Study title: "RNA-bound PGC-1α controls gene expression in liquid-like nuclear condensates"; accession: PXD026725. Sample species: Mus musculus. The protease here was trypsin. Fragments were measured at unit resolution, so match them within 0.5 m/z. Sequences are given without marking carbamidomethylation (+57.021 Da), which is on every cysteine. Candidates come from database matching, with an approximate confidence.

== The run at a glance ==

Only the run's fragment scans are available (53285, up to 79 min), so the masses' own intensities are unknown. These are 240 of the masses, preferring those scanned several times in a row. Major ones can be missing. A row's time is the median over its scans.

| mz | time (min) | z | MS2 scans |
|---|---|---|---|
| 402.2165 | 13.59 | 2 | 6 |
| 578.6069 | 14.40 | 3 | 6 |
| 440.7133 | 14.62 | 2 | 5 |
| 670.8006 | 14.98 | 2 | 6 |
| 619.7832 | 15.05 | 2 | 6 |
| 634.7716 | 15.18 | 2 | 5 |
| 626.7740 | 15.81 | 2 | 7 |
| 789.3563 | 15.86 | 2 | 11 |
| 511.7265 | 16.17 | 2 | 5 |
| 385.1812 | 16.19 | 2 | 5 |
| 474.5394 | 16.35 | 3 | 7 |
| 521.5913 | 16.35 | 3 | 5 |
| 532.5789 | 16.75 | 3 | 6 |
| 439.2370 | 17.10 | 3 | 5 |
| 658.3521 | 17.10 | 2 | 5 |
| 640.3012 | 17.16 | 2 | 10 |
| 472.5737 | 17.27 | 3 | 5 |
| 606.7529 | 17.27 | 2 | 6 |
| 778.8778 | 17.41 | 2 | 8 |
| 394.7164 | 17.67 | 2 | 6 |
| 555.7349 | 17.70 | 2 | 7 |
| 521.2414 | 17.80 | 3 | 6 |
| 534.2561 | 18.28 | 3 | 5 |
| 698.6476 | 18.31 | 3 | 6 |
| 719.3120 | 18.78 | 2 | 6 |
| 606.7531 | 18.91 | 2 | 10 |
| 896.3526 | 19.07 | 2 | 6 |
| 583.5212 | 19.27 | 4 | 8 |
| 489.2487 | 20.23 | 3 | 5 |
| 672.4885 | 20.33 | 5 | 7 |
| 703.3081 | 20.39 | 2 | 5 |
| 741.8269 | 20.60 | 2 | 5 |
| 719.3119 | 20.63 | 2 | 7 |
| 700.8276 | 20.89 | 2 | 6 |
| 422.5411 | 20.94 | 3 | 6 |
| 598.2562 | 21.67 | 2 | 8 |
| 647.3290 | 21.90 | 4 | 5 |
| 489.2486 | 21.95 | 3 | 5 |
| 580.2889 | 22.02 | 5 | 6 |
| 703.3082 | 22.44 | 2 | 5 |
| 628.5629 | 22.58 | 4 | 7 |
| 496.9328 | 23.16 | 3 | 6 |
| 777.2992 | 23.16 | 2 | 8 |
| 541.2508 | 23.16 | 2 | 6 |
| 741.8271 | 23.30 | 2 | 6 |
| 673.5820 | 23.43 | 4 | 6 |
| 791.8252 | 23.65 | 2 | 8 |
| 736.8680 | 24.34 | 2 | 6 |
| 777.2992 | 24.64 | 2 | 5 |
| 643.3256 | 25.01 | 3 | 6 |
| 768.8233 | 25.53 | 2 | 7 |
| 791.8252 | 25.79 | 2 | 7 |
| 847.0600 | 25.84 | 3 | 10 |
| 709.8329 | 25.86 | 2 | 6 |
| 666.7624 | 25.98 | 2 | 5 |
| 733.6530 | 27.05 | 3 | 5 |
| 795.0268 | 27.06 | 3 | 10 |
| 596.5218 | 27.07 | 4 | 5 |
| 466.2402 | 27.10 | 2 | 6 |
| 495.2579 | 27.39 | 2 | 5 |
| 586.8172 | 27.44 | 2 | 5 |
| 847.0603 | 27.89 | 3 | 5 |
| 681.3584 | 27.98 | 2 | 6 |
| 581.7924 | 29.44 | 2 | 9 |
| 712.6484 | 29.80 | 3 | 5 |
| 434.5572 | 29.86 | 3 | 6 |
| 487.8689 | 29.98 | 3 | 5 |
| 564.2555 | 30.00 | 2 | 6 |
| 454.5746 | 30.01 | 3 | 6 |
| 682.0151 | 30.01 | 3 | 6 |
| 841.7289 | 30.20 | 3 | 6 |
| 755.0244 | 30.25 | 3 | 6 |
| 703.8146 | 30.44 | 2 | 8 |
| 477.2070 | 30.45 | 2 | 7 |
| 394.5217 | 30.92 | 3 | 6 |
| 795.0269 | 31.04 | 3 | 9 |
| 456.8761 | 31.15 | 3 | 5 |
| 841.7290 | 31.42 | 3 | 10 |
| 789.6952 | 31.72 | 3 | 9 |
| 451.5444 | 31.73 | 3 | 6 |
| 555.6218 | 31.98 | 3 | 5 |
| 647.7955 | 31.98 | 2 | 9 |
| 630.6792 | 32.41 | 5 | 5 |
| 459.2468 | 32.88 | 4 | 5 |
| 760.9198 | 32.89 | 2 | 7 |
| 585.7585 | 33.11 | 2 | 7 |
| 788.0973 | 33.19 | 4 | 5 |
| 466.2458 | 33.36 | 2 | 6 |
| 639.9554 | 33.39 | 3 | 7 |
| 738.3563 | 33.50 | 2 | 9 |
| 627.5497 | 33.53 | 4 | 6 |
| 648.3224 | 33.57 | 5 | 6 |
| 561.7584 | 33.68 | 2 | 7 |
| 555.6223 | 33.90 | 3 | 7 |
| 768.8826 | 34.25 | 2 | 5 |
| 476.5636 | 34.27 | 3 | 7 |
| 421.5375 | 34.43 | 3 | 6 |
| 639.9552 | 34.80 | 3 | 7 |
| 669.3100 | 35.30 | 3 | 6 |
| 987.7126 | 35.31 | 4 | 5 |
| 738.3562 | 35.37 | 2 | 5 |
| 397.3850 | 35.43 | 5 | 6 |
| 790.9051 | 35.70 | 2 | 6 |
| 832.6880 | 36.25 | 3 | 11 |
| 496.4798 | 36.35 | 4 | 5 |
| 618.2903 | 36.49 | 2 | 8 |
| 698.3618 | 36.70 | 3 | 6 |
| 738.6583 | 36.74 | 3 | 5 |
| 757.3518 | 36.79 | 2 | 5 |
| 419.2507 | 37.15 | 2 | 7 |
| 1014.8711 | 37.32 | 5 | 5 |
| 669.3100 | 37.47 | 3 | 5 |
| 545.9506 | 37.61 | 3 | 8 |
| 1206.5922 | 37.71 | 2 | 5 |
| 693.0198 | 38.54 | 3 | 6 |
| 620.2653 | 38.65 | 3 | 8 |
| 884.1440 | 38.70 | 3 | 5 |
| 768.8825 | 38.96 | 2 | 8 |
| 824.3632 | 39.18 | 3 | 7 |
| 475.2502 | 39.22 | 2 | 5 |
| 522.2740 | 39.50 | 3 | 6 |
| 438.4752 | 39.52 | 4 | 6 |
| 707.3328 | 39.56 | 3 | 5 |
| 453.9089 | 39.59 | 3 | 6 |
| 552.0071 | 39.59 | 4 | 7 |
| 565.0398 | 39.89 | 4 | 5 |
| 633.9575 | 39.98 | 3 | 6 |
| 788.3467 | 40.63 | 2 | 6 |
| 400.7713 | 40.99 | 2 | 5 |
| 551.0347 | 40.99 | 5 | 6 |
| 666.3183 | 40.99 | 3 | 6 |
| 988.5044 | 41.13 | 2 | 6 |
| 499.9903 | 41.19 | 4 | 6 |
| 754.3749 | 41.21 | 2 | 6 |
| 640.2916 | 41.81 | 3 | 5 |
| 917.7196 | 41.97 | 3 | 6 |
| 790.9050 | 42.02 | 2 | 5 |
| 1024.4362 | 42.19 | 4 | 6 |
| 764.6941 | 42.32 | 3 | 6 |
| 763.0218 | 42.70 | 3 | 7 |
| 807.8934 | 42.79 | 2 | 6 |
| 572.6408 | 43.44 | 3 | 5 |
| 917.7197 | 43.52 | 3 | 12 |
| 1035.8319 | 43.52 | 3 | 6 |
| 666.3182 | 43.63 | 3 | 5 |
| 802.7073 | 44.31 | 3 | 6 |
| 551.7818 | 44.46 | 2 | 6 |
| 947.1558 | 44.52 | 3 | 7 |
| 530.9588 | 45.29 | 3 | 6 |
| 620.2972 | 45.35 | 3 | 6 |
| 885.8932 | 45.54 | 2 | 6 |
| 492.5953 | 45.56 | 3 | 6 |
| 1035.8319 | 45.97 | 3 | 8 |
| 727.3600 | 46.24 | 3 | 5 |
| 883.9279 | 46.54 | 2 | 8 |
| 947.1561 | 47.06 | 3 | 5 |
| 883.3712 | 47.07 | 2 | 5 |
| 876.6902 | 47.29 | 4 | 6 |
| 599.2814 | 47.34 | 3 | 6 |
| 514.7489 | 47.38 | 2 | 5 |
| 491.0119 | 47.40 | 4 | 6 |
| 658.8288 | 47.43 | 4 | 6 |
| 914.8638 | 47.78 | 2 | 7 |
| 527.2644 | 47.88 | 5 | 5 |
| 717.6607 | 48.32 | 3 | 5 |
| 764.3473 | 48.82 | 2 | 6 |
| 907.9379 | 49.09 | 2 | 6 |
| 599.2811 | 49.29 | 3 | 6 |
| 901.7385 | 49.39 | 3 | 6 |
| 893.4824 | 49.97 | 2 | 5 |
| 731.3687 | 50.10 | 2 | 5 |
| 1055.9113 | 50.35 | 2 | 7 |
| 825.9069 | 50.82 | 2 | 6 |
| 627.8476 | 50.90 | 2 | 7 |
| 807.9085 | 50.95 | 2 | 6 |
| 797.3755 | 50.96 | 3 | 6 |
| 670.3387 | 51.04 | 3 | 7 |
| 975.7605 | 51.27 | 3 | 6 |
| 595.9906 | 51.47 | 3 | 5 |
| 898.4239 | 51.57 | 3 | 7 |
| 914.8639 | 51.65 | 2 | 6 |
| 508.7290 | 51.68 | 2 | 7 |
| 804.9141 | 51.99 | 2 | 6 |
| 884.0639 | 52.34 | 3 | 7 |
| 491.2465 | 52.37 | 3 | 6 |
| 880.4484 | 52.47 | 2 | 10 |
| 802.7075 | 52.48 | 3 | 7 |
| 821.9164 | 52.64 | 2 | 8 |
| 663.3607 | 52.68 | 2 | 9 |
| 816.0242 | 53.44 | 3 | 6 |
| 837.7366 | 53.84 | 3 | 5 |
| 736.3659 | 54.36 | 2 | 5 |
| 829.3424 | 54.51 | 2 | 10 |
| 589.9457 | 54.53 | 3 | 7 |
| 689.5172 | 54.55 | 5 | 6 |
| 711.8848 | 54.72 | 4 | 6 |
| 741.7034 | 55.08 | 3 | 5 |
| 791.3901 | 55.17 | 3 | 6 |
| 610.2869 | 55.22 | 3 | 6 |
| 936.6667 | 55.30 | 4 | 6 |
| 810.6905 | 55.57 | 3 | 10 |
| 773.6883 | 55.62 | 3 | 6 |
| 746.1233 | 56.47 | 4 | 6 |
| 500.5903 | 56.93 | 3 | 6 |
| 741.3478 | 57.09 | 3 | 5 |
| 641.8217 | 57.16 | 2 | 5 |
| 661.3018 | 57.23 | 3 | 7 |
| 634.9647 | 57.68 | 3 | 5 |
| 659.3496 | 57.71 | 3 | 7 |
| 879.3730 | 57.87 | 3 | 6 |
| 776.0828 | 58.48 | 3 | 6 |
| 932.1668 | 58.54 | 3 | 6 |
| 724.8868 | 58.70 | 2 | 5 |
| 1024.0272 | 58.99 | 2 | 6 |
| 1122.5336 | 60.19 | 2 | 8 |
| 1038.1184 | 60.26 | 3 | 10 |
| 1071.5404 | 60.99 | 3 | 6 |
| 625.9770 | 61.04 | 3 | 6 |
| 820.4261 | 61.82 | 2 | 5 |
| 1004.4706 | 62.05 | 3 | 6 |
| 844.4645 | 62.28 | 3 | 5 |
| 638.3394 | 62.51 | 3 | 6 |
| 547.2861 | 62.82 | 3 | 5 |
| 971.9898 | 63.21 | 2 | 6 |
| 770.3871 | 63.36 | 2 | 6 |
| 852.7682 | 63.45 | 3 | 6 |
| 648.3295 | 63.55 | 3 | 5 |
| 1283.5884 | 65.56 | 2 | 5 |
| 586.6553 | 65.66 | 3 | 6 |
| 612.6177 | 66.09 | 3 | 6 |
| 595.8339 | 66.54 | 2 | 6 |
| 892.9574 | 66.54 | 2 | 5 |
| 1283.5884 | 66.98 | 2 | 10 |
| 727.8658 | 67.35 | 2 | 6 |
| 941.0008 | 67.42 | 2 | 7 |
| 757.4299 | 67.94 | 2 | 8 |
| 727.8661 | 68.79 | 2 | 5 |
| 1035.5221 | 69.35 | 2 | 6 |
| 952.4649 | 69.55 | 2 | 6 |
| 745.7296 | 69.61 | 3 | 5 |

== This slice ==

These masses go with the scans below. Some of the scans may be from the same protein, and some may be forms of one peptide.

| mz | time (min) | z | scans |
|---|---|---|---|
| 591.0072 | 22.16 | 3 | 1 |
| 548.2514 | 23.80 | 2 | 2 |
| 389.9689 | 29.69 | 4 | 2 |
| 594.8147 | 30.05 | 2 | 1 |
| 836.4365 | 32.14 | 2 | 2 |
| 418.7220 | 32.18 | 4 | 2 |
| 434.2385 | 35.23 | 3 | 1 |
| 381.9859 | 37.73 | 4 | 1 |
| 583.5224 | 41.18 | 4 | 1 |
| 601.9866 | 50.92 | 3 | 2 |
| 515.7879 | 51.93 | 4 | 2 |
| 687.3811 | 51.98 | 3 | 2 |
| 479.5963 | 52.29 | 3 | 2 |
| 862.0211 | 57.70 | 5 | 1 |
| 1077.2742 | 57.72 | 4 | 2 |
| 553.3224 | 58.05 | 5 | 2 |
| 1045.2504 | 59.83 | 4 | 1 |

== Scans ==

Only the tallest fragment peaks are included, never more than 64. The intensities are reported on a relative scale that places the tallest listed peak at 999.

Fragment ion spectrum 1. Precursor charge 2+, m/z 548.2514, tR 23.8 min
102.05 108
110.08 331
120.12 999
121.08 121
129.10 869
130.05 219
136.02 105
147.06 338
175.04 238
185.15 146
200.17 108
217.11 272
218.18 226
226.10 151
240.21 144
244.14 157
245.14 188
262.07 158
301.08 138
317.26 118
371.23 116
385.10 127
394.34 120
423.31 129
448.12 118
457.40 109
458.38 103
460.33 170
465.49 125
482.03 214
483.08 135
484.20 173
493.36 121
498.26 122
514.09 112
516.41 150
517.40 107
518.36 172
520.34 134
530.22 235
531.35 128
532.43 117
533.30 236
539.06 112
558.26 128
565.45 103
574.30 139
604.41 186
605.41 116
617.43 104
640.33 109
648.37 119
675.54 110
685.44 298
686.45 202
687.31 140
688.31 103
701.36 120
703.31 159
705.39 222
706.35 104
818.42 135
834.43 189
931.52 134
Sequences that fit:
1. FNEGDSEVAK (confidence 99%)
From: Isoform Beta of E3 ubiquitin-protein ligase TRIM33 (Trim33, Q99PP7-2)
Peak annotations: 129.10 is y1-H2O, 147.06 is y1, 200.17 is y2-H2O, 218.18 is y2, 244.14 is b2-H2O, 245.14 is b2-NH3, 262.07 is b2, 317.26 is y3, 448.12 is b4, 533.30 is y5, 648.37 is y6, 705.39 is y7, 706.35 is y7 13C, 834.43 is y8

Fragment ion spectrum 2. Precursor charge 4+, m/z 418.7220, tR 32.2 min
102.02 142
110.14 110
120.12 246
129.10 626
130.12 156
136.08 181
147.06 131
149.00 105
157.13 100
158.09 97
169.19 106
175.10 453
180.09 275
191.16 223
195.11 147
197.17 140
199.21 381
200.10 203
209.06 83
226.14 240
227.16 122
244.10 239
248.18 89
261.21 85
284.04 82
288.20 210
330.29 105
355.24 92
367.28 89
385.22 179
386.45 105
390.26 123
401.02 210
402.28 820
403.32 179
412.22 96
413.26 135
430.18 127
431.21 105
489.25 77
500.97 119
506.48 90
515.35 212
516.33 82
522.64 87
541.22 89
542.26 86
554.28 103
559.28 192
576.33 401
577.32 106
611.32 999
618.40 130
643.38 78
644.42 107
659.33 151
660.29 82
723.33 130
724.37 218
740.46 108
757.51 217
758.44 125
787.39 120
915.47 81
Sequences that fit:
1. KDGEEIDKNQINIR (confidence 99%)
From: Myosin-binding protein C, slow-type (Mybpc1, Q6P6L5)
Peak annotations: 157.13 is y1-H2O, 175.10 is y1, 226.14 is b2-H2O, 244.10 is b2, 288.20 is y2, 385.22 is y3-NH3 or b7-H2O(2+), 402.28 is y3, 403.32 is y3 13C, 412.22 is b4-H2O, 430.18 is b4, 500.97 is y8(2+), 515.35 is y4, 516.33 is y4 13C, 541.22 is b5-H2O, 559.28 is b5, 643.38 is y5, 740.46 is y6-NH3 or b13-H2O(2+), 757.51 is y6, 758.44 is y6 13C, 787.39 is b7, 915.47 is b8

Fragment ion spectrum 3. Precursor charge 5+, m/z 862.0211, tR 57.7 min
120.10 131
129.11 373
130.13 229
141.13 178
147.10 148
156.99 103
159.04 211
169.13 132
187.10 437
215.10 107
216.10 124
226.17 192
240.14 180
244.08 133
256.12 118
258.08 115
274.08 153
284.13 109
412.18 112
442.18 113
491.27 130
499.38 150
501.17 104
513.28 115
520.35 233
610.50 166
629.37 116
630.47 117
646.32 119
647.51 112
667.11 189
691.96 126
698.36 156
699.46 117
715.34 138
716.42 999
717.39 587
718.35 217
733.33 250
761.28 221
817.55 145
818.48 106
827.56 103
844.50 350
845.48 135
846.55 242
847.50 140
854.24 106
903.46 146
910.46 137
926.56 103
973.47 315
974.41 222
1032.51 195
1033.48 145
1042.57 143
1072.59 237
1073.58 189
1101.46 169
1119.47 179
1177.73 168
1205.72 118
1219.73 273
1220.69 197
Sequences that fit:
1. KDSEWSLGESPAGGEEQDKQNANSQLSTLFVEKPQTGSVK (confidence 90%)
From: a variant or close relative of Myosin-binding protein C, slow-type (Mybpc1, Q6P6L5)
Peak annotations: 120.10 is Imm-F, 129.11 is y1-H2O, 147.10 is y1, 159.04 is Imm-W, 216.10 is a2, 226.17 is b2-H2O, 244.08 is b2, 442.18 is b4-H2O, 491.27 is y5, 610.50 is y11(2+), 646.32 is b5, 667.11 is y12(2+), 698.36 is y7-H2O, 715.34 is b6-H2O, 716.42 is y7, 717.39 is y7 13C, 733.33 is b6, 817.55 is y15(2+), 844.50 is y8, 845.48 is y8 13C, 846.55 is b7, 847.50 is b7 13C, 903.46 is b8, 973.47 is y9, 974.41 is y9 13C, 1032.51 is b9, 1033.48 is b9 13C, 1072.59 is y10, 1073.58 is y10 13C, 1101.46 is b10-H2O, 1119.47 is b10, 1219.73 is y11, 1220.69 is y11 13C

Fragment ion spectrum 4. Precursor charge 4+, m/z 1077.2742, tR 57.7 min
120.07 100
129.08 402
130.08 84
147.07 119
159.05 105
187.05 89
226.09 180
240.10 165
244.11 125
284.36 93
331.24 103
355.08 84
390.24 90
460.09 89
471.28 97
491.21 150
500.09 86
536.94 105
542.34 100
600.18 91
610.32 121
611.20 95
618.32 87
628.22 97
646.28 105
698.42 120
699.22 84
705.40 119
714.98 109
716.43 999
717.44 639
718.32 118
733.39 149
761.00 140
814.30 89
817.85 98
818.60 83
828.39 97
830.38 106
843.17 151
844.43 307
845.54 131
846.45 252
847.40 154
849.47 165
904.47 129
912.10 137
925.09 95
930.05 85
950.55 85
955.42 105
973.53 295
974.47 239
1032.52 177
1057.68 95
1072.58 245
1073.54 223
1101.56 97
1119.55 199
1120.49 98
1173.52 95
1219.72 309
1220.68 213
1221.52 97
The same neutral mass as scan 3, in a different charge state and at about the same time. Recurring here: that scan's b10, y1, y5, y7, y8, y9, y10 and y11.
Sequences that fit:
1. KDSEWSLGESPAGGEEQDKQNANSQLSTLFVEKPQTGSVK (confidence 99%)
From: a variant or close relative of Myosin-binding protein C, slow-type (Mybpc1, Q6P6L5)
Peak annotations: 120.07 is Imm-F, 129.08 is y1-H2O, 147.07 is y1, 159.05 is Imm-W, 244.11 is b2, 331.24 is b3, 390.24 is y4, 491.21 is y5, 536.94 is y10(2+), 618.32 is a5, 646.28 is b5, 698.42 is y7-H2O, 705.40 is a6, 716.43 is y7, 733.39 is b6, 761.00 is y14(2+), 828.39 is b7-H2O, 830.38 is b16(2+), 844.43 is y8, 845.54 is y8 13C, 846.45 is b7, 847.40 is b7 13C, 925.09 is y17(2+), 973.53 is y9, 1032.52 is b9, 1072.58 is y10, 1101.56 is b10-H2O, 1119.55 is b10, 1120.49 is b10 13C, 1219.72 is y11, 1220.68 is y11 13C

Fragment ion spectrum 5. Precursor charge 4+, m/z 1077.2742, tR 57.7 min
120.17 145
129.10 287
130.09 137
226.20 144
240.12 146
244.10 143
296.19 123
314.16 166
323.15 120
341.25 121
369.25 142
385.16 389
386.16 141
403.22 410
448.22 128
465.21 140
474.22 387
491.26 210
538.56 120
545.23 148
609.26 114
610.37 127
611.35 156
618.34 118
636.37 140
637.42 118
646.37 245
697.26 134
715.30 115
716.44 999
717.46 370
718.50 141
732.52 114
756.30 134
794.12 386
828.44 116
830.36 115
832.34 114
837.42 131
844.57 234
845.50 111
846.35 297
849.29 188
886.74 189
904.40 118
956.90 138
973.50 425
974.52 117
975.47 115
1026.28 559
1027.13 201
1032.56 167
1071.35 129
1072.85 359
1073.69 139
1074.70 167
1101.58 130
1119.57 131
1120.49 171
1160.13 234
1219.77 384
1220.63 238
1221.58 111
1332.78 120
Same precursor as scan 4 and at about the same time. Recurring here: scan 4's b9, b10, b16(2+), y5, y7, y8, y9 and y11.
Sequences that fit:
1. KDSEWSLGESPAGGEEQDKQNANSQLSTLFVEKPQTGSVK (confidence 90%)
From: a variant or close relative of Myosin-binding protein C, slow-type (Mybpc1, Q6P6L5)
Peak annotations: 120.17 is Imm-F, 226.20 is b2-H2O, 244.10 is b2, 314.16 is b3-NH3, 491.26 is y5, 610.37 is y11(2+), 618.34 is a5, 646.37 is b5, 715.30 is b6-H2O, 716.44 is y7, 717.46 is y7 13C, 828.44 is b7-H2O, 830.36 is b16(2+), 844.57 is y8, 845.50 is y8 13C, 846.35 is b7, 973.50 is y9, 974.52 is y9 13C, 1032.56 is b9, 1074.70 is y20(2+), 1101.58 is b10-H2O, 1119.57 is b10, 1219.77 is y11, 1220.63 is y11 13C, 1332.78 is y12

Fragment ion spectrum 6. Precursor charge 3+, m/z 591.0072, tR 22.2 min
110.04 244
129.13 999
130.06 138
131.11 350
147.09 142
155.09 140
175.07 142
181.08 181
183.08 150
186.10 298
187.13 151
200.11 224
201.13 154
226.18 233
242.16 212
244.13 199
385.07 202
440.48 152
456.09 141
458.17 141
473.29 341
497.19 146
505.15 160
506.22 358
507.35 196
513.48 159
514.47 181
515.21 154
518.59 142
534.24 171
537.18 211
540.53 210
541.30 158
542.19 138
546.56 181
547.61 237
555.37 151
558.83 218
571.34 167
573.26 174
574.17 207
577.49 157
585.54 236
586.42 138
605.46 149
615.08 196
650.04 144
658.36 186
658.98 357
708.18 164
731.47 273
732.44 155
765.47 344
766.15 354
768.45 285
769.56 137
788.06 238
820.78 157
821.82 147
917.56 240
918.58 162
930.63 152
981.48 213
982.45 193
Sequences that fit:
1. LQDVSGQLNSKKPTKK (confidence 99%)
From: Bromodomain-containing protein 3 (Brd3, Q8K2F0)
Peak annotations: 129.13 is y1-H2O, 147.09 is y1, 242.16 is b2, 473.29 is y4, 615.08 is y11(2+), 658.36 is y12(2+), 708.18 is y13(2+), 765.47 is y14(2+), 930.63 is y8

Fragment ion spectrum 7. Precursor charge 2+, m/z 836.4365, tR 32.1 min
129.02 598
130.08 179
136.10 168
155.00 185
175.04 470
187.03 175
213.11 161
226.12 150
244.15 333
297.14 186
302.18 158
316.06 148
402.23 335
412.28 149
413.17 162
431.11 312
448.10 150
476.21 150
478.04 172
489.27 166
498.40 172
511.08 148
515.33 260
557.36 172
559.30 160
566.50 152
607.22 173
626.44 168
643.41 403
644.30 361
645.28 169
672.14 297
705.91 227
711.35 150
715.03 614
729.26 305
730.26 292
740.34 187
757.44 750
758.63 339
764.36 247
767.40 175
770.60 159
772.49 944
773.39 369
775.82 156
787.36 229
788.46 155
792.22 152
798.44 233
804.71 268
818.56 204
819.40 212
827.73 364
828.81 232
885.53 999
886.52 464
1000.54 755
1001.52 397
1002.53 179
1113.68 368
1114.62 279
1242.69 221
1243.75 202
The same neutral mass as scan 2, in a different charge state and at about the same time. Recurring here: scan 2's b2, b5, b7, y1, y3, y4, y5 and y6.
Sequences that fit:
1. KDGEEIDKNQINIR (confidence 99%)
From: Myosin-binding protein C, slow-type (Mybpc1, Q6P6L5)
Peak annotations: 175.04 is y1, 226.12 is b2-H2O, 244.15 is b2, 402.23 is y3, 412.28 is b4-H2O, 413.17 is b4-NH3, 498.40 is y4-NH3, 515.33 is y4, 557.36 is y9(2+), 559.30 is b5, 626.44 is y5-NH3, 643.41 is y5, 715.03 is y12(2+), 757.44 is y6, 758.63 is y6 13C, 772.49 is y13(2+), 787.36 is b7, 827.73 is precursor-H2O(2+), 885.53 is y7, 886.52 is y7 13C, 1000.54 is y8, 1001.52 is y8 13C, 1113.68 is y9, 1114.62 is y9 13C, 1242.69 is y10, 1243.75 is y10 13C

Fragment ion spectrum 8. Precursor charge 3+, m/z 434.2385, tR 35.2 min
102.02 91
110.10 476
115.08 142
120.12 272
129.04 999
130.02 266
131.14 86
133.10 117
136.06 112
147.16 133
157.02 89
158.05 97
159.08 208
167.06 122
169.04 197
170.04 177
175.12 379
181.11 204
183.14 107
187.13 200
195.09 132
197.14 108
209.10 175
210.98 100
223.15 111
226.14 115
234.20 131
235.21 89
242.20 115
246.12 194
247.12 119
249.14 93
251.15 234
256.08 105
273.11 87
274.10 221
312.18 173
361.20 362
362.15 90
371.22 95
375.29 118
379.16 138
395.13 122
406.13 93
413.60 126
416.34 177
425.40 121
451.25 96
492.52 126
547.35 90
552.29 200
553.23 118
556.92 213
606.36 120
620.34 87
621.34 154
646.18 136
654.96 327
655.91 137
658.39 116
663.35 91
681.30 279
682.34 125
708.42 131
Sequences that fit:
1. HLQLKETFER (confidence 99%)
From: Myosin-binding protein C, slow-type (Mybpc1, Q6P6L5)
Peak annotations: 110.10 is Imm-H, 120.12 is Imm-F, 175.12 is y1, 223.15 is a2, 251.15 is b2, 361.20 is b3-H2O, 375.29 is b6(2+), 379.16 is b3, 451.25 is y3, 552.29 is y4, 620.34 is b5, 681.30 is y5, 682.34 is y5 13C

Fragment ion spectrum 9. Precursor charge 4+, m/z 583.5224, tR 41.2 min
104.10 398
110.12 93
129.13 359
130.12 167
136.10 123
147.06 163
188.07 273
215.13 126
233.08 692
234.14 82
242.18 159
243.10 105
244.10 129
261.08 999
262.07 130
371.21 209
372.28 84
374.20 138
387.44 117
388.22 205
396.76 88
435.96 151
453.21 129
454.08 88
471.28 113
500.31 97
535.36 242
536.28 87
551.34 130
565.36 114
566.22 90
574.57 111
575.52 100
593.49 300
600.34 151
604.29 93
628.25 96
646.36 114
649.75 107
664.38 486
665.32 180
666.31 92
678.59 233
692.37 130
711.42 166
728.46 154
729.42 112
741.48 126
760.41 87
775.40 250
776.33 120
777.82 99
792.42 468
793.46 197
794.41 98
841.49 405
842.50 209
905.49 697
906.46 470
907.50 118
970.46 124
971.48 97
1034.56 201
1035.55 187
Sequences that fit:
1. QCPLKVSYGIGEEEHDQEGR (confidence 90%)
From: DNA repair nuclease/redox regulator APEX1 (Apex1, P28352)
Peak annotations: 110.12 is Imm-H, 136.10 is Imm-Y, 215.13 is y2-NH3, 261.08 is a2, 371.21 is y6(2+), 471.28 is y4-H2O or a4, 500.31 is y8(2+), 593.49 is y10(2+), 604.29 is y5, 678.59 is y12(2+), 741.48 is y6

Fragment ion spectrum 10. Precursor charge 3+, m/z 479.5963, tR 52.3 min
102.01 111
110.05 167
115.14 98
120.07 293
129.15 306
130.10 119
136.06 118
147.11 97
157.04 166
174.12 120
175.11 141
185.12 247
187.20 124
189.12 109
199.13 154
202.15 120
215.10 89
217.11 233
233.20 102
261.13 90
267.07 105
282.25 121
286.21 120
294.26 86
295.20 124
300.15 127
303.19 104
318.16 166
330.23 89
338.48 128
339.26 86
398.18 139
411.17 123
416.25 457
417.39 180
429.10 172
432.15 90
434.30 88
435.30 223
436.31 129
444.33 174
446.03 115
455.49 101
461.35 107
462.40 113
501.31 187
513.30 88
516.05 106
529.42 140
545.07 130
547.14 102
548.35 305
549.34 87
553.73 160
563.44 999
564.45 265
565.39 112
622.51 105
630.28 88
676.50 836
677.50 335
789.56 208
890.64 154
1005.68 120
Sequences that fit:
1. NSETDTIIFIRK (confidence 99%)
From: Myosin-binding protein C, slow-type (Mybpc1, Q6P6L5)
Peak annotations: 120.07 is Imm-F, 129.15 is y1-H2O, 147.11 is y1, 174.12 is a2, 185.12 is b2-NH3, 202.15 is b2, 282.25 is y4(2+), 286.21 is y2-NH3, 303.19 is y2 or a3, 416.25 is y3, 417.39 is y3 13C, 432.15 is b4, 446.03 is y7(2+), 563.44 is y4, 564.45 is y4 13C, 630.28 is b6-H2O, 676.50 is y5, 677.50 is y5 13C, 789.56 is y6, 890.64 is y7, 1005.68 is y8

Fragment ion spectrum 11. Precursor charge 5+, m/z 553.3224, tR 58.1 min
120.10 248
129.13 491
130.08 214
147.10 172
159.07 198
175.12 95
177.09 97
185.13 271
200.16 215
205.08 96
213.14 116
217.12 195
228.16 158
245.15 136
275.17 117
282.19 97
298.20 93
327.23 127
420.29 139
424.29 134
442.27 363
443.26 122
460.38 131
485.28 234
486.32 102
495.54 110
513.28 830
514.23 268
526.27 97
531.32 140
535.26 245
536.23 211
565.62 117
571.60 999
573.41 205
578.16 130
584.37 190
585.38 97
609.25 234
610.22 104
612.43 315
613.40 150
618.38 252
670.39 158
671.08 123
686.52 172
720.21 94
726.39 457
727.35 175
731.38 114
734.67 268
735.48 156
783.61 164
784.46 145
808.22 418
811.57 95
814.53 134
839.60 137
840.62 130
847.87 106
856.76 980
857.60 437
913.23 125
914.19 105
Sequences that fit:
1. RVGEAVNLVIPFQGKPRPELTWKK (confidence 99%)
From: Myosin-binding protein C, slow-type (Mybpc1, Q6P6L5)
Peak annotations: 120.10 is Imm-F, 129.13 is a1 or y1-H2O, 147.10 is y1, 159.07 is Imm-W, 228.16 is a2, 275.17 is y2, 420.29 is b8(2+), 424.29 is b4-H2O, 442.27 is b4, 443.26 is b4 13C, 513.28 is b5, 514.23 is b5 13C, 571.60 is y14(3+), 612.43 is b6, 613.40 is b6 13C, 726.39 is b7, 727.35 is b7 13C, 734.67 is y12(2+) or b20(3+), 808.22 is y13(2+), 839.60 is b8, 856.76 is y14(2+), 913.23 is y15(2+)

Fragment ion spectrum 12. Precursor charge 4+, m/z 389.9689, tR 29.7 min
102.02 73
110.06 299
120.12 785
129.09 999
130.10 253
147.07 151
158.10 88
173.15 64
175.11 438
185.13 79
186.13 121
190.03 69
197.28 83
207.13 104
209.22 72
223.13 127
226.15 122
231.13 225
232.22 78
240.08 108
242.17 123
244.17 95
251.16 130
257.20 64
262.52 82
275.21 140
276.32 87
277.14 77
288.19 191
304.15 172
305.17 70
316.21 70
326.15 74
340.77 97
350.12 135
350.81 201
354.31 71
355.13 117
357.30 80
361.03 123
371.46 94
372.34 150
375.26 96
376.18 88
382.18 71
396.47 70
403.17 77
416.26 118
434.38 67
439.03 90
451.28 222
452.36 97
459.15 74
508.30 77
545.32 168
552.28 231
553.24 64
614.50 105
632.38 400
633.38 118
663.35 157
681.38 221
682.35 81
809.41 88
Relative to scan 8, the neutral mass is about 256.15 Da heavier. The peaks in common include that scan's y1, y3, y4 and y5.
Sequences that fit:
1. AGKHLQLKETFER (confidence 99%)
From: Myosin-binding protein C, slow-type (Mybpc1, Q6P6L5)
Peak annotations: 110.06 is Imm-H, 120.12 is Imm-F, 129.09 is b2, 158.10 is y1-NH3, 175.11 is y1, 226.15 is y3(2+), 257.20 is b3, 304.15 is y2, 439.03 is b8(2+), 451.28 is y3, 552.28 is y4, 553.24 is y4 13C, 663.35 is y5-H2O, 681.38 is y5, 682.35 is y5 13C, 809.41 is y6

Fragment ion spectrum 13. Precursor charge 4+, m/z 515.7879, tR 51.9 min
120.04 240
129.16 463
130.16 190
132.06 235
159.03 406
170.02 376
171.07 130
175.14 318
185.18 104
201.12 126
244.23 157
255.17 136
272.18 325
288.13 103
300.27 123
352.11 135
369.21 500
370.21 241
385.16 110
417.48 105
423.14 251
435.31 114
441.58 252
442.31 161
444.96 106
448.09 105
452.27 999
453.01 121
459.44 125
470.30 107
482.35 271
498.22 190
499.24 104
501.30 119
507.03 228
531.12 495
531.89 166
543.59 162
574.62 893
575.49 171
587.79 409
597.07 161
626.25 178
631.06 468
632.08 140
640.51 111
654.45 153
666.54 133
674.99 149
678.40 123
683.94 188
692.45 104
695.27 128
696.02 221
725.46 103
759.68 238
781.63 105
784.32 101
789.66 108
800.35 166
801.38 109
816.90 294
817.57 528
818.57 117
Sequences that fit:
1. WLKDQELSPREPVLPPR (confidence 99%)
From: NADH dehydrogenase [ubiquinone] 1 beta subcomplex subunit 6 (Ndufb6, Q3UIU2)
Peak annotations: 159.03 is Imm-W, 175.14 is y1, 255.17 is y2-NH3, 272.18 is y2 or a2, 300.27 is b2, 369.21 is y3, 482.35 is y4 or y8(2+), 531.12 is y9(2+), 574.62 is y10(2+), 587.79 is y15(3+), 631.06 is y11(2+), 678.40 is y6, 759.68 is y13(2+), 800.35 is b6, 801.38 is b6 13C, 816.90 is y14(2+)

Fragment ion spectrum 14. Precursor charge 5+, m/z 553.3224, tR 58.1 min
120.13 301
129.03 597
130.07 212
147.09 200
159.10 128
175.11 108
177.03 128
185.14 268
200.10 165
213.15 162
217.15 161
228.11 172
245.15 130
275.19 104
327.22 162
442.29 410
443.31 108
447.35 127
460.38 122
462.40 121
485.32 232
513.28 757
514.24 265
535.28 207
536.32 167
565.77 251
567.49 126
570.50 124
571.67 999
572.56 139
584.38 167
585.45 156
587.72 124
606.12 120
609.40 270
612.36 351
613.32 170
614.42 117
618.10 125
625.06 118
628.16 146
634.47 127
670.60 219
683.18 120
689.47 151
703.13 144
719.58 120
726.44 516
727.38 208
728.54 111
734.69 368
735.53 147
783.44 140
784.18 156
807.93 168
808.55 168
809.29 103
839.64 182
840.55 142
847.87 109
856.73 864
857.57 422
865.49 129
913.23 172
Same precursor as scan 11 and at about the same time. Recurring here: scan 11's b6, b7, y1, y2, y13(2+), y14(2+), y14(3+) and y15(2+).
Sequences that fit:
1. RVGEAVNLVIPFQGKPRPELTWKK (confidence 99%)
From: Myosin-binding protein C, slow-type (Mybpc1, Q6P6L5)
Peak annotations: 120.13 is Imm-F, 147.09 is y1, 159.10 is Imm-W, 275.19 is y2, 442.29 is b4, 485.32 is a5, 513.28 is b5, 514.24 is b5 13C, 571.67 is y14(3+), 584.38 is a6, 612.36 is b6, 613.32 is b6 13C, 670.60 is y11(2+), 726.44 is b7, 727.38 is b7 13C, 734.69 is y12(2+), 807.93 is y13(2+), 856.73 is y14(2+), 913.23 is y15(2+)

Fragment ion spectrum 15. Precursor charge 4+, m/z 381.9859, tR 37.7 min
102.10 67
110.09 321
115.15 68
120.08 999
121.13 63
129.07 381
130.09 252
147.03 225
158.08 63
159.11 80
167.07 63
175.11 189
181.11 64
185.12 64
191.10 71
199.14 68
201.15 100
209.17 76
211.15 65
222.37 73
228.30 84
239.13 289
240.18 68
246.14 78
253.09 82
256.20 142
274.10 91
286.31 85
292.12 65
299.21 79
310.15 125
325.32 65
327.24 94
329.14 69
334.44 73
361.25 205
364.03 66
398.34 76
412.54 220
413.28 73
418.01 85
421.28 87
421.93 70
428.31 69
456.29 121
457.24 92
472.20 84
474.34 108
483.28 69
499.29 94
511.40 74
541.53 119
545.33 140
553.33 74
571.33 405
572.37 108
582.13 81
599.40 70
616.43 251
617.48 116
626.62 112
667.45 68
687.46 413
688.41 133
Sequences that fit:
1. VRAEDLLRKPTVK (confidence 99%)
From: Myosin-binding protein C, slow-type (Mybpc1, Q6P6L5)
Peak annotations: 129.07 is b2(2+) or y1-H2O, 147.03 is y1, 239.13 is b2-NH3, 246.14 is y2, 256.20 is b2, 286.31 is b5(2+), 299.21 is a3, 327.24 is b3, 421.28 is y7(2+), 428.31 is a4, 456.29 is b4, 541.53 is b9(2+), 553.33 is b5-H2O, 571.33 is b5, 572.37 is y5

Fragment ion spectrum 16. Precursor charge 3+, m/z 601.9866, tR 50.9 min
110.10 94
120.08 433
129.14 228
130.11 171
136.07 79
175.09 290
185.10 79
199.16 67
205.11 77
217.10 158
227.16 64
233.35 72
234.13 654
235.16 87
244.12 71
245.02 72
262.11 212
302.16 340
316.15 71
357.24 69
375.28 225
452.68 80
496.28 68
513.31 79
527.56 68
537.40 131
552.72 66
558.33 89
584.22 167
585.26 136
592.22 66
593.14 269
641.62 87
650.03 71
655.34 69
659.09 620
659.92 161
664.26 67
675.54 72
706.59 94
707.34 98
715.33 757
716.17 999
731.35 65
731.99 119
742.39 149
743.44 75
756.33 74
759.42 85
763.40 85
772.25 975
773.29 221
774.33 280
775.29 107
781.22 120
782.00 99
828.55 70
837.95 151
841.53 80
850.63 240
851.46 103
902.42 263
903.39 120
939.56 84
Sequences that fit:
1. EKEVDSKSQVIEGISR (confidence 70%)
From: Phosphofurin acidic cluster sorting protein 1 (Pacs1, Q8K212), if the peptide is right
Peak annotations: 175.09 is y1, 245.02 is y2-NH3, 262.11 is y2, 302.16 is b8(3+), 357.24 is y3-H2O, 375.28 is y3, 584.22 is b5-NH3, 715.33 is b13(2+), 756.33 is y7-NH3, 772.25 is b14(2+), 774.33 is y14(2+), 837.95 is y15(2+)

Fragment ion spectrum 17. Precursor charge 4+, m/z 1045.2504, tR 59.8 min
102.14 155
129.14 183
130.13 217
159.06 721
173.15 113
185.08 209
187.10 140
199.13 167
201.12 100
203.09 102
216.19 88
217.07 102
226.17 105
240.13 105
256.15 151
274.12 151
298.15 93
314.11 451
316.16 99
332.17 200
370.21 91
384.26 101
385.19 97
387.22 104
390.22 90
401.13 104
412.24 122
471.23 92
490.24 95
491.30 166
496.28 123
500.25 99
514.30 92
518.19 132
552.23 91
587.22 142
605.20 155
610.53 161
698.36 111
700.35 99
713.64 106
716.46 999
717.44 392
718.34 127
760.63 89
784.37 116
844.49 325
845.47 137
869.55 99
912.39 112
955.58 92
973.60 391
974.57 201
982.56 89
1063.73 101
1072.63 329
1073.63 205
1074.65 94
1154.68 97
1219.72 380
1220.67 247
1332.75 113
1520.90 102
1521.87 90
Relative to scan 4, this peptide measures about 128.10 Da lighter. Recurring here: that scan's y4, y5, y7, y8, y9, y10 and y11. Moved by the same mass: that scan's b3 to 203.09 (b2 here), b5 to 518.19 (b4 here), b6 to 605.20 (b5 here).
Sequences that fit:
1. DSEWSLGESPAGGEEQDKQNANSQLSTLFVEKPQTGSVK (confidence 90%)
From: a variant or close relative of Myosin-binding protein C, slow-type (Mybpc1, Q6P6L5)
Peak annotations: 129.14 is y1-H2O, 130.13 is y1-NH3, 159.06 is Imm-W, 185.08 is b2-H2O, 203.09 is b2, 314.11 is b3-H2O, 332.17 is b3, 390.22 is y4, 490.24 is a4, 491.30 is y5, 500.25 is b4-H2O, 518.19 is b4, 587.22 is b5-H2O, 605.20 is b5, 610.53 is y11(2+), 698.36 is y7-H2O, 700.35 is b6-H2O, 716.46 is y7, 717.44 is y7 13C, 844.49 is y8, 845.47 is y8 13C, 955.58 is y9-H2O, 973.60 is y9, 974.57 is y9 13C, 1072.63 is y10, 1073.63 is y10 13C, 1219.72 is y11, 1220.67 is y11 13C, 1332.75 is y12, 1520.90 is y14, 1521.87 is y14 13C

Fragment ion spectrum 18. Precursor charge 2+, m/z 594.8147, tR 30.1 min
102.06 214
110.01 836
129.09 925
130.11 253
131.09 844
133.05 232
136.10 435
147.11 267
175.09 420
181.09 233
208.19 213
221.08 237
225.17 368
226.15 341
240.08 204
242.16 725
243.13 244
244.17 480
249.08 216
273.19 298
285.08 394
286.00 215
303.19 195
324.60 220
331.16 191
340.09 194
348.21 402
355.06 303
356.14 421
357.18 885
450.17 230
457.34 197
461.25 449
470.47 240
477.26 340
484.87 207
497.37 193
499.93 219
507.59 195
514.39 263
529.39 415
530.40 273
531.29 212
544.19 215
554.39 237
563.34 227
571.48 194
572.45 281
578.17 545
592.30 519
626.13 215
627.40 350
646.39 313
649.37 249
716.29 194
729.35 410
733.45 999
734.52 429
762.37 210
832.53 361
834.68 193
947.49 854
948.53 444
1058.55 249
Relative to scan 6, the neutral mass is about 582.38 Da lighter. Shared peaks include scan 6's b2 and y1. Moved by the same mass: that scan's y8 to 348.21 (y3 here).
Sequences that fit:
1. LQDVSGQLNSK (confidence 98%)
From: Bromodomain-containing protein 3 (Brd3, Q8K2F0)
Peak annotations: 129.09 is y1-H2O, 147.11 is y1, 225.17 is b2-NH3, 242.16 is b2, 331.16 is y3-NH3, 340.09 is b3-NH3, 348.21 is y3, 357.18 is b3, 461.25 is y4, 646.39 is y6, 733.45 is y7, 734.52 is y7 13C, 832.53 is y8, 947.49 is y9, 948.53 is y9 13C, 1058.55 is y10-NH3

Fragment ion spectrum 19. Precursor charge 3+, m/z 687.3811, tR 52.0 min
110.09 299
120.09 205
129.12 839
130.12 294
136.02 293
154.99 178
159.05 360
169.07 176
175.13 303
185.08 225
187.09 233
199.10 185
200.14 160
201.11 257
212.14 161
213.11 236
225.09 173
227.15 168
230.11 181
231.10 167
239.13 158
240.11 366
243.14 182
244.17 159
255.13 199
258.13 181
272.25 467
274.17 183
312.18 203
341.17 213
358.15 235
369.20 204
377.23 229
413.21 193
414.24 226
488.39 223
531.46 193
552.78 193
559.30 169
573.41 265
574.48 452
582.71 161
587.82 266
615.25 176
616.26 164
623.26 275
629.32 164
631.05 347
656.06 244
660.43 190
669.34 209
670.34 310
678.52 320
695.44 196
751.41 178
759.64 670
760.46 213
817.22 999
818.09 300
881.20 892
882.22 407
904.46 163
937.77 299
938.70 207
The same neutral mass as scan 13, at another charge and at about the same time. Shared peaks include that scan's y1, y3, y6, y10(2+), y11(2+), y13(2+) and y14(2+).
Sequences that fit:
1. WLKDQELSPREPVLPPR (confidence 99%)
From: NADH dehydrogenase [ubiquinone] 1 beta subcomplex subunit 6 (Ndufb6, Q3UIU2)
Peak annotations: 159.05 is Imm-W, 175.13 is y1, 272.25 is y2 or a2, 369.20 is y3, 574.48 is y10(2+), 631.05 is y11(2+), 660.43 is y6-H2O, 678.52 is y6, 695.44 is y12(2+), 759.64 is y13(2+), 817.22 is y14(2+), 881.20 is y15(2+), 937.77 is y16(2+)

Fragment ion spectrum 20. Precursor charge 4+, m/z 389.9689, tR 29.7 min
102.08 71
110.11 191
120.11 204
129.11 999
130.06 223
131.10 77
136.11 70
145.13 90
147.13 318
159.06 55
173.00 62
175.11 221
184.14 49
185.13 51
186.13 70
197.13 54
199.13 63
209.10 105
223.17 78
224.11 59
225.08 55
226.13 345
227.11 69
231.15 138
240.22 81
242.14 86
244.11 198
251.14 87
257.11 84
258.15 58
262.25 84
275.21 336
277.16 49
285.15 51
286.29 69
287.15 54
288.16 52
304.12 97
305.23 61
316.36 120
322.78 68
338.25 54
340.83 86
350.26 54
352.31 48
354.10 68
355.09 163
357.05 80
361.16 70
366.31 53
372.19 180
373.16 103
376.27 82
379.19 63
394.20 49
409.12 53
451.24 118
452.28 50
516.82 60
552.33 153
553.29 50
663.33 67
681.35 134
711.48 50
The same precursor as scan 12 and at about the same time. Shared peaks include that scan's b2, b3, y1, y2, y3, y3(2+), y4 and y5.
Sequences that fit:
1. AGKHLQLKETFER (confidence 99%)
From: Myosin-binding protein C, slow-type (Mybpc1, Q6P6L5)
Peak annotations: 110.11 is Imm-H, 120.11 is Imm-F, 129.11 is b2, 175.11 is y1, 226.13 is y3(2+), 240.22 is b3-NH3, 257.11 is b3, 304.12 is y2, 376.27 is b4-H2O, 394.20 is b4, 451.24 is y3, 552.33 is y4, 553.29 is y4 13C, 663.33 is y5-H2O, 681.35 is y5

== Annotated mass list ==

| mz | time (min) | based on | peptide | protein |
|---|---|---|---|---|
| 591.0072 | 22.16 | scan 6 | LQDVSGQLNSKKPTKK | Brd3 |
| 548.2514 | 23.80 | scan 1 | FNEGDSEVAK | Trim33 |
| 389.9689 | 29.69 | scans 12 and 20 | AGKHLQLKETFER | Mybpc1 |
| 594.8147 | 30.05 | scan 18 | LQDVSGQLNSK | Brd3 |
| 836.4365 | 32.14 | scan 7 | KDGEEIDKNQINIR | Mybpc1 |
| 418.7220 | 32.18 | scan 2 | KDGEEIDKNQINIR | Mybpc1 |
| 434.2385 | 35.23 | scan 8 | HLQLKETFER | Mybpc1 |
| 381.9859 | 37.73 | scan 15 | VRAEDLLRKPTVK | Mybpc1 |
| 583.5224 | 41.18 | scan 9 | QCPLKVSYGIGEEEHDQEGR | Apex1 |
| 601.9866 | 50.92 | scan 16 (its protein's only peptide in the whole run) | EKEVDSKSQVIEGISR (uncertain) | Pacs1, if the peptide is right (rests on one peptide) |
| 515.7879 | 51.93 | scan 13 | WLKDQELSPREPVLPPR | Ndufb6 |
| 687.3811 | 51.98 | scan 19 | WLKDQELSPREPVLPPR | Ndufb6 |
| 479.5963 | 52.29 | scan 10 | NSETDTIIFIRK | Mybpc1 |
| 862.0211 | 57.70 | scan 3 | KDSEWSLGESPAGGEEQDKQNANSQLSTLFVEKPQTGSVK | a variant or close relative of Mybpc1 |
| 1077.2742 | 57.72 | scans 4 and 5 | KDSEWSLGESPAGGEEQDKQNANSQLSTLFVEKPQTGSVK | a variant or close relative of Mybpc1 |
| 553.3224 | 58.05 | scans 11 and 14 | RVGEAVNLVIPFQGKPRPELTWKK | Mybpc1 |
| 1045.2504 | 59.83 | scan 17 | DSEWSLGESPAGGEEQDKQNANSQLSTLFVEKPQTGSVK | a variant or close relative of Mybpc1 |

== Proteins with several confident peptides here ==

- Scans 2, 3, 4, 5, 7, 8, 10, 11, 12, 14, 15, 17 and 20: 8 peptides of Myosin-binding protein C, slow-type (Mybpc1, Q6P6L5) or of its close relatives.
- Scans 6 and 18: 2 peptides of Bromodomain-containing protein 3 (Brd3, Q8K2F0). These scans cover residues 673-688 of its 726 residues.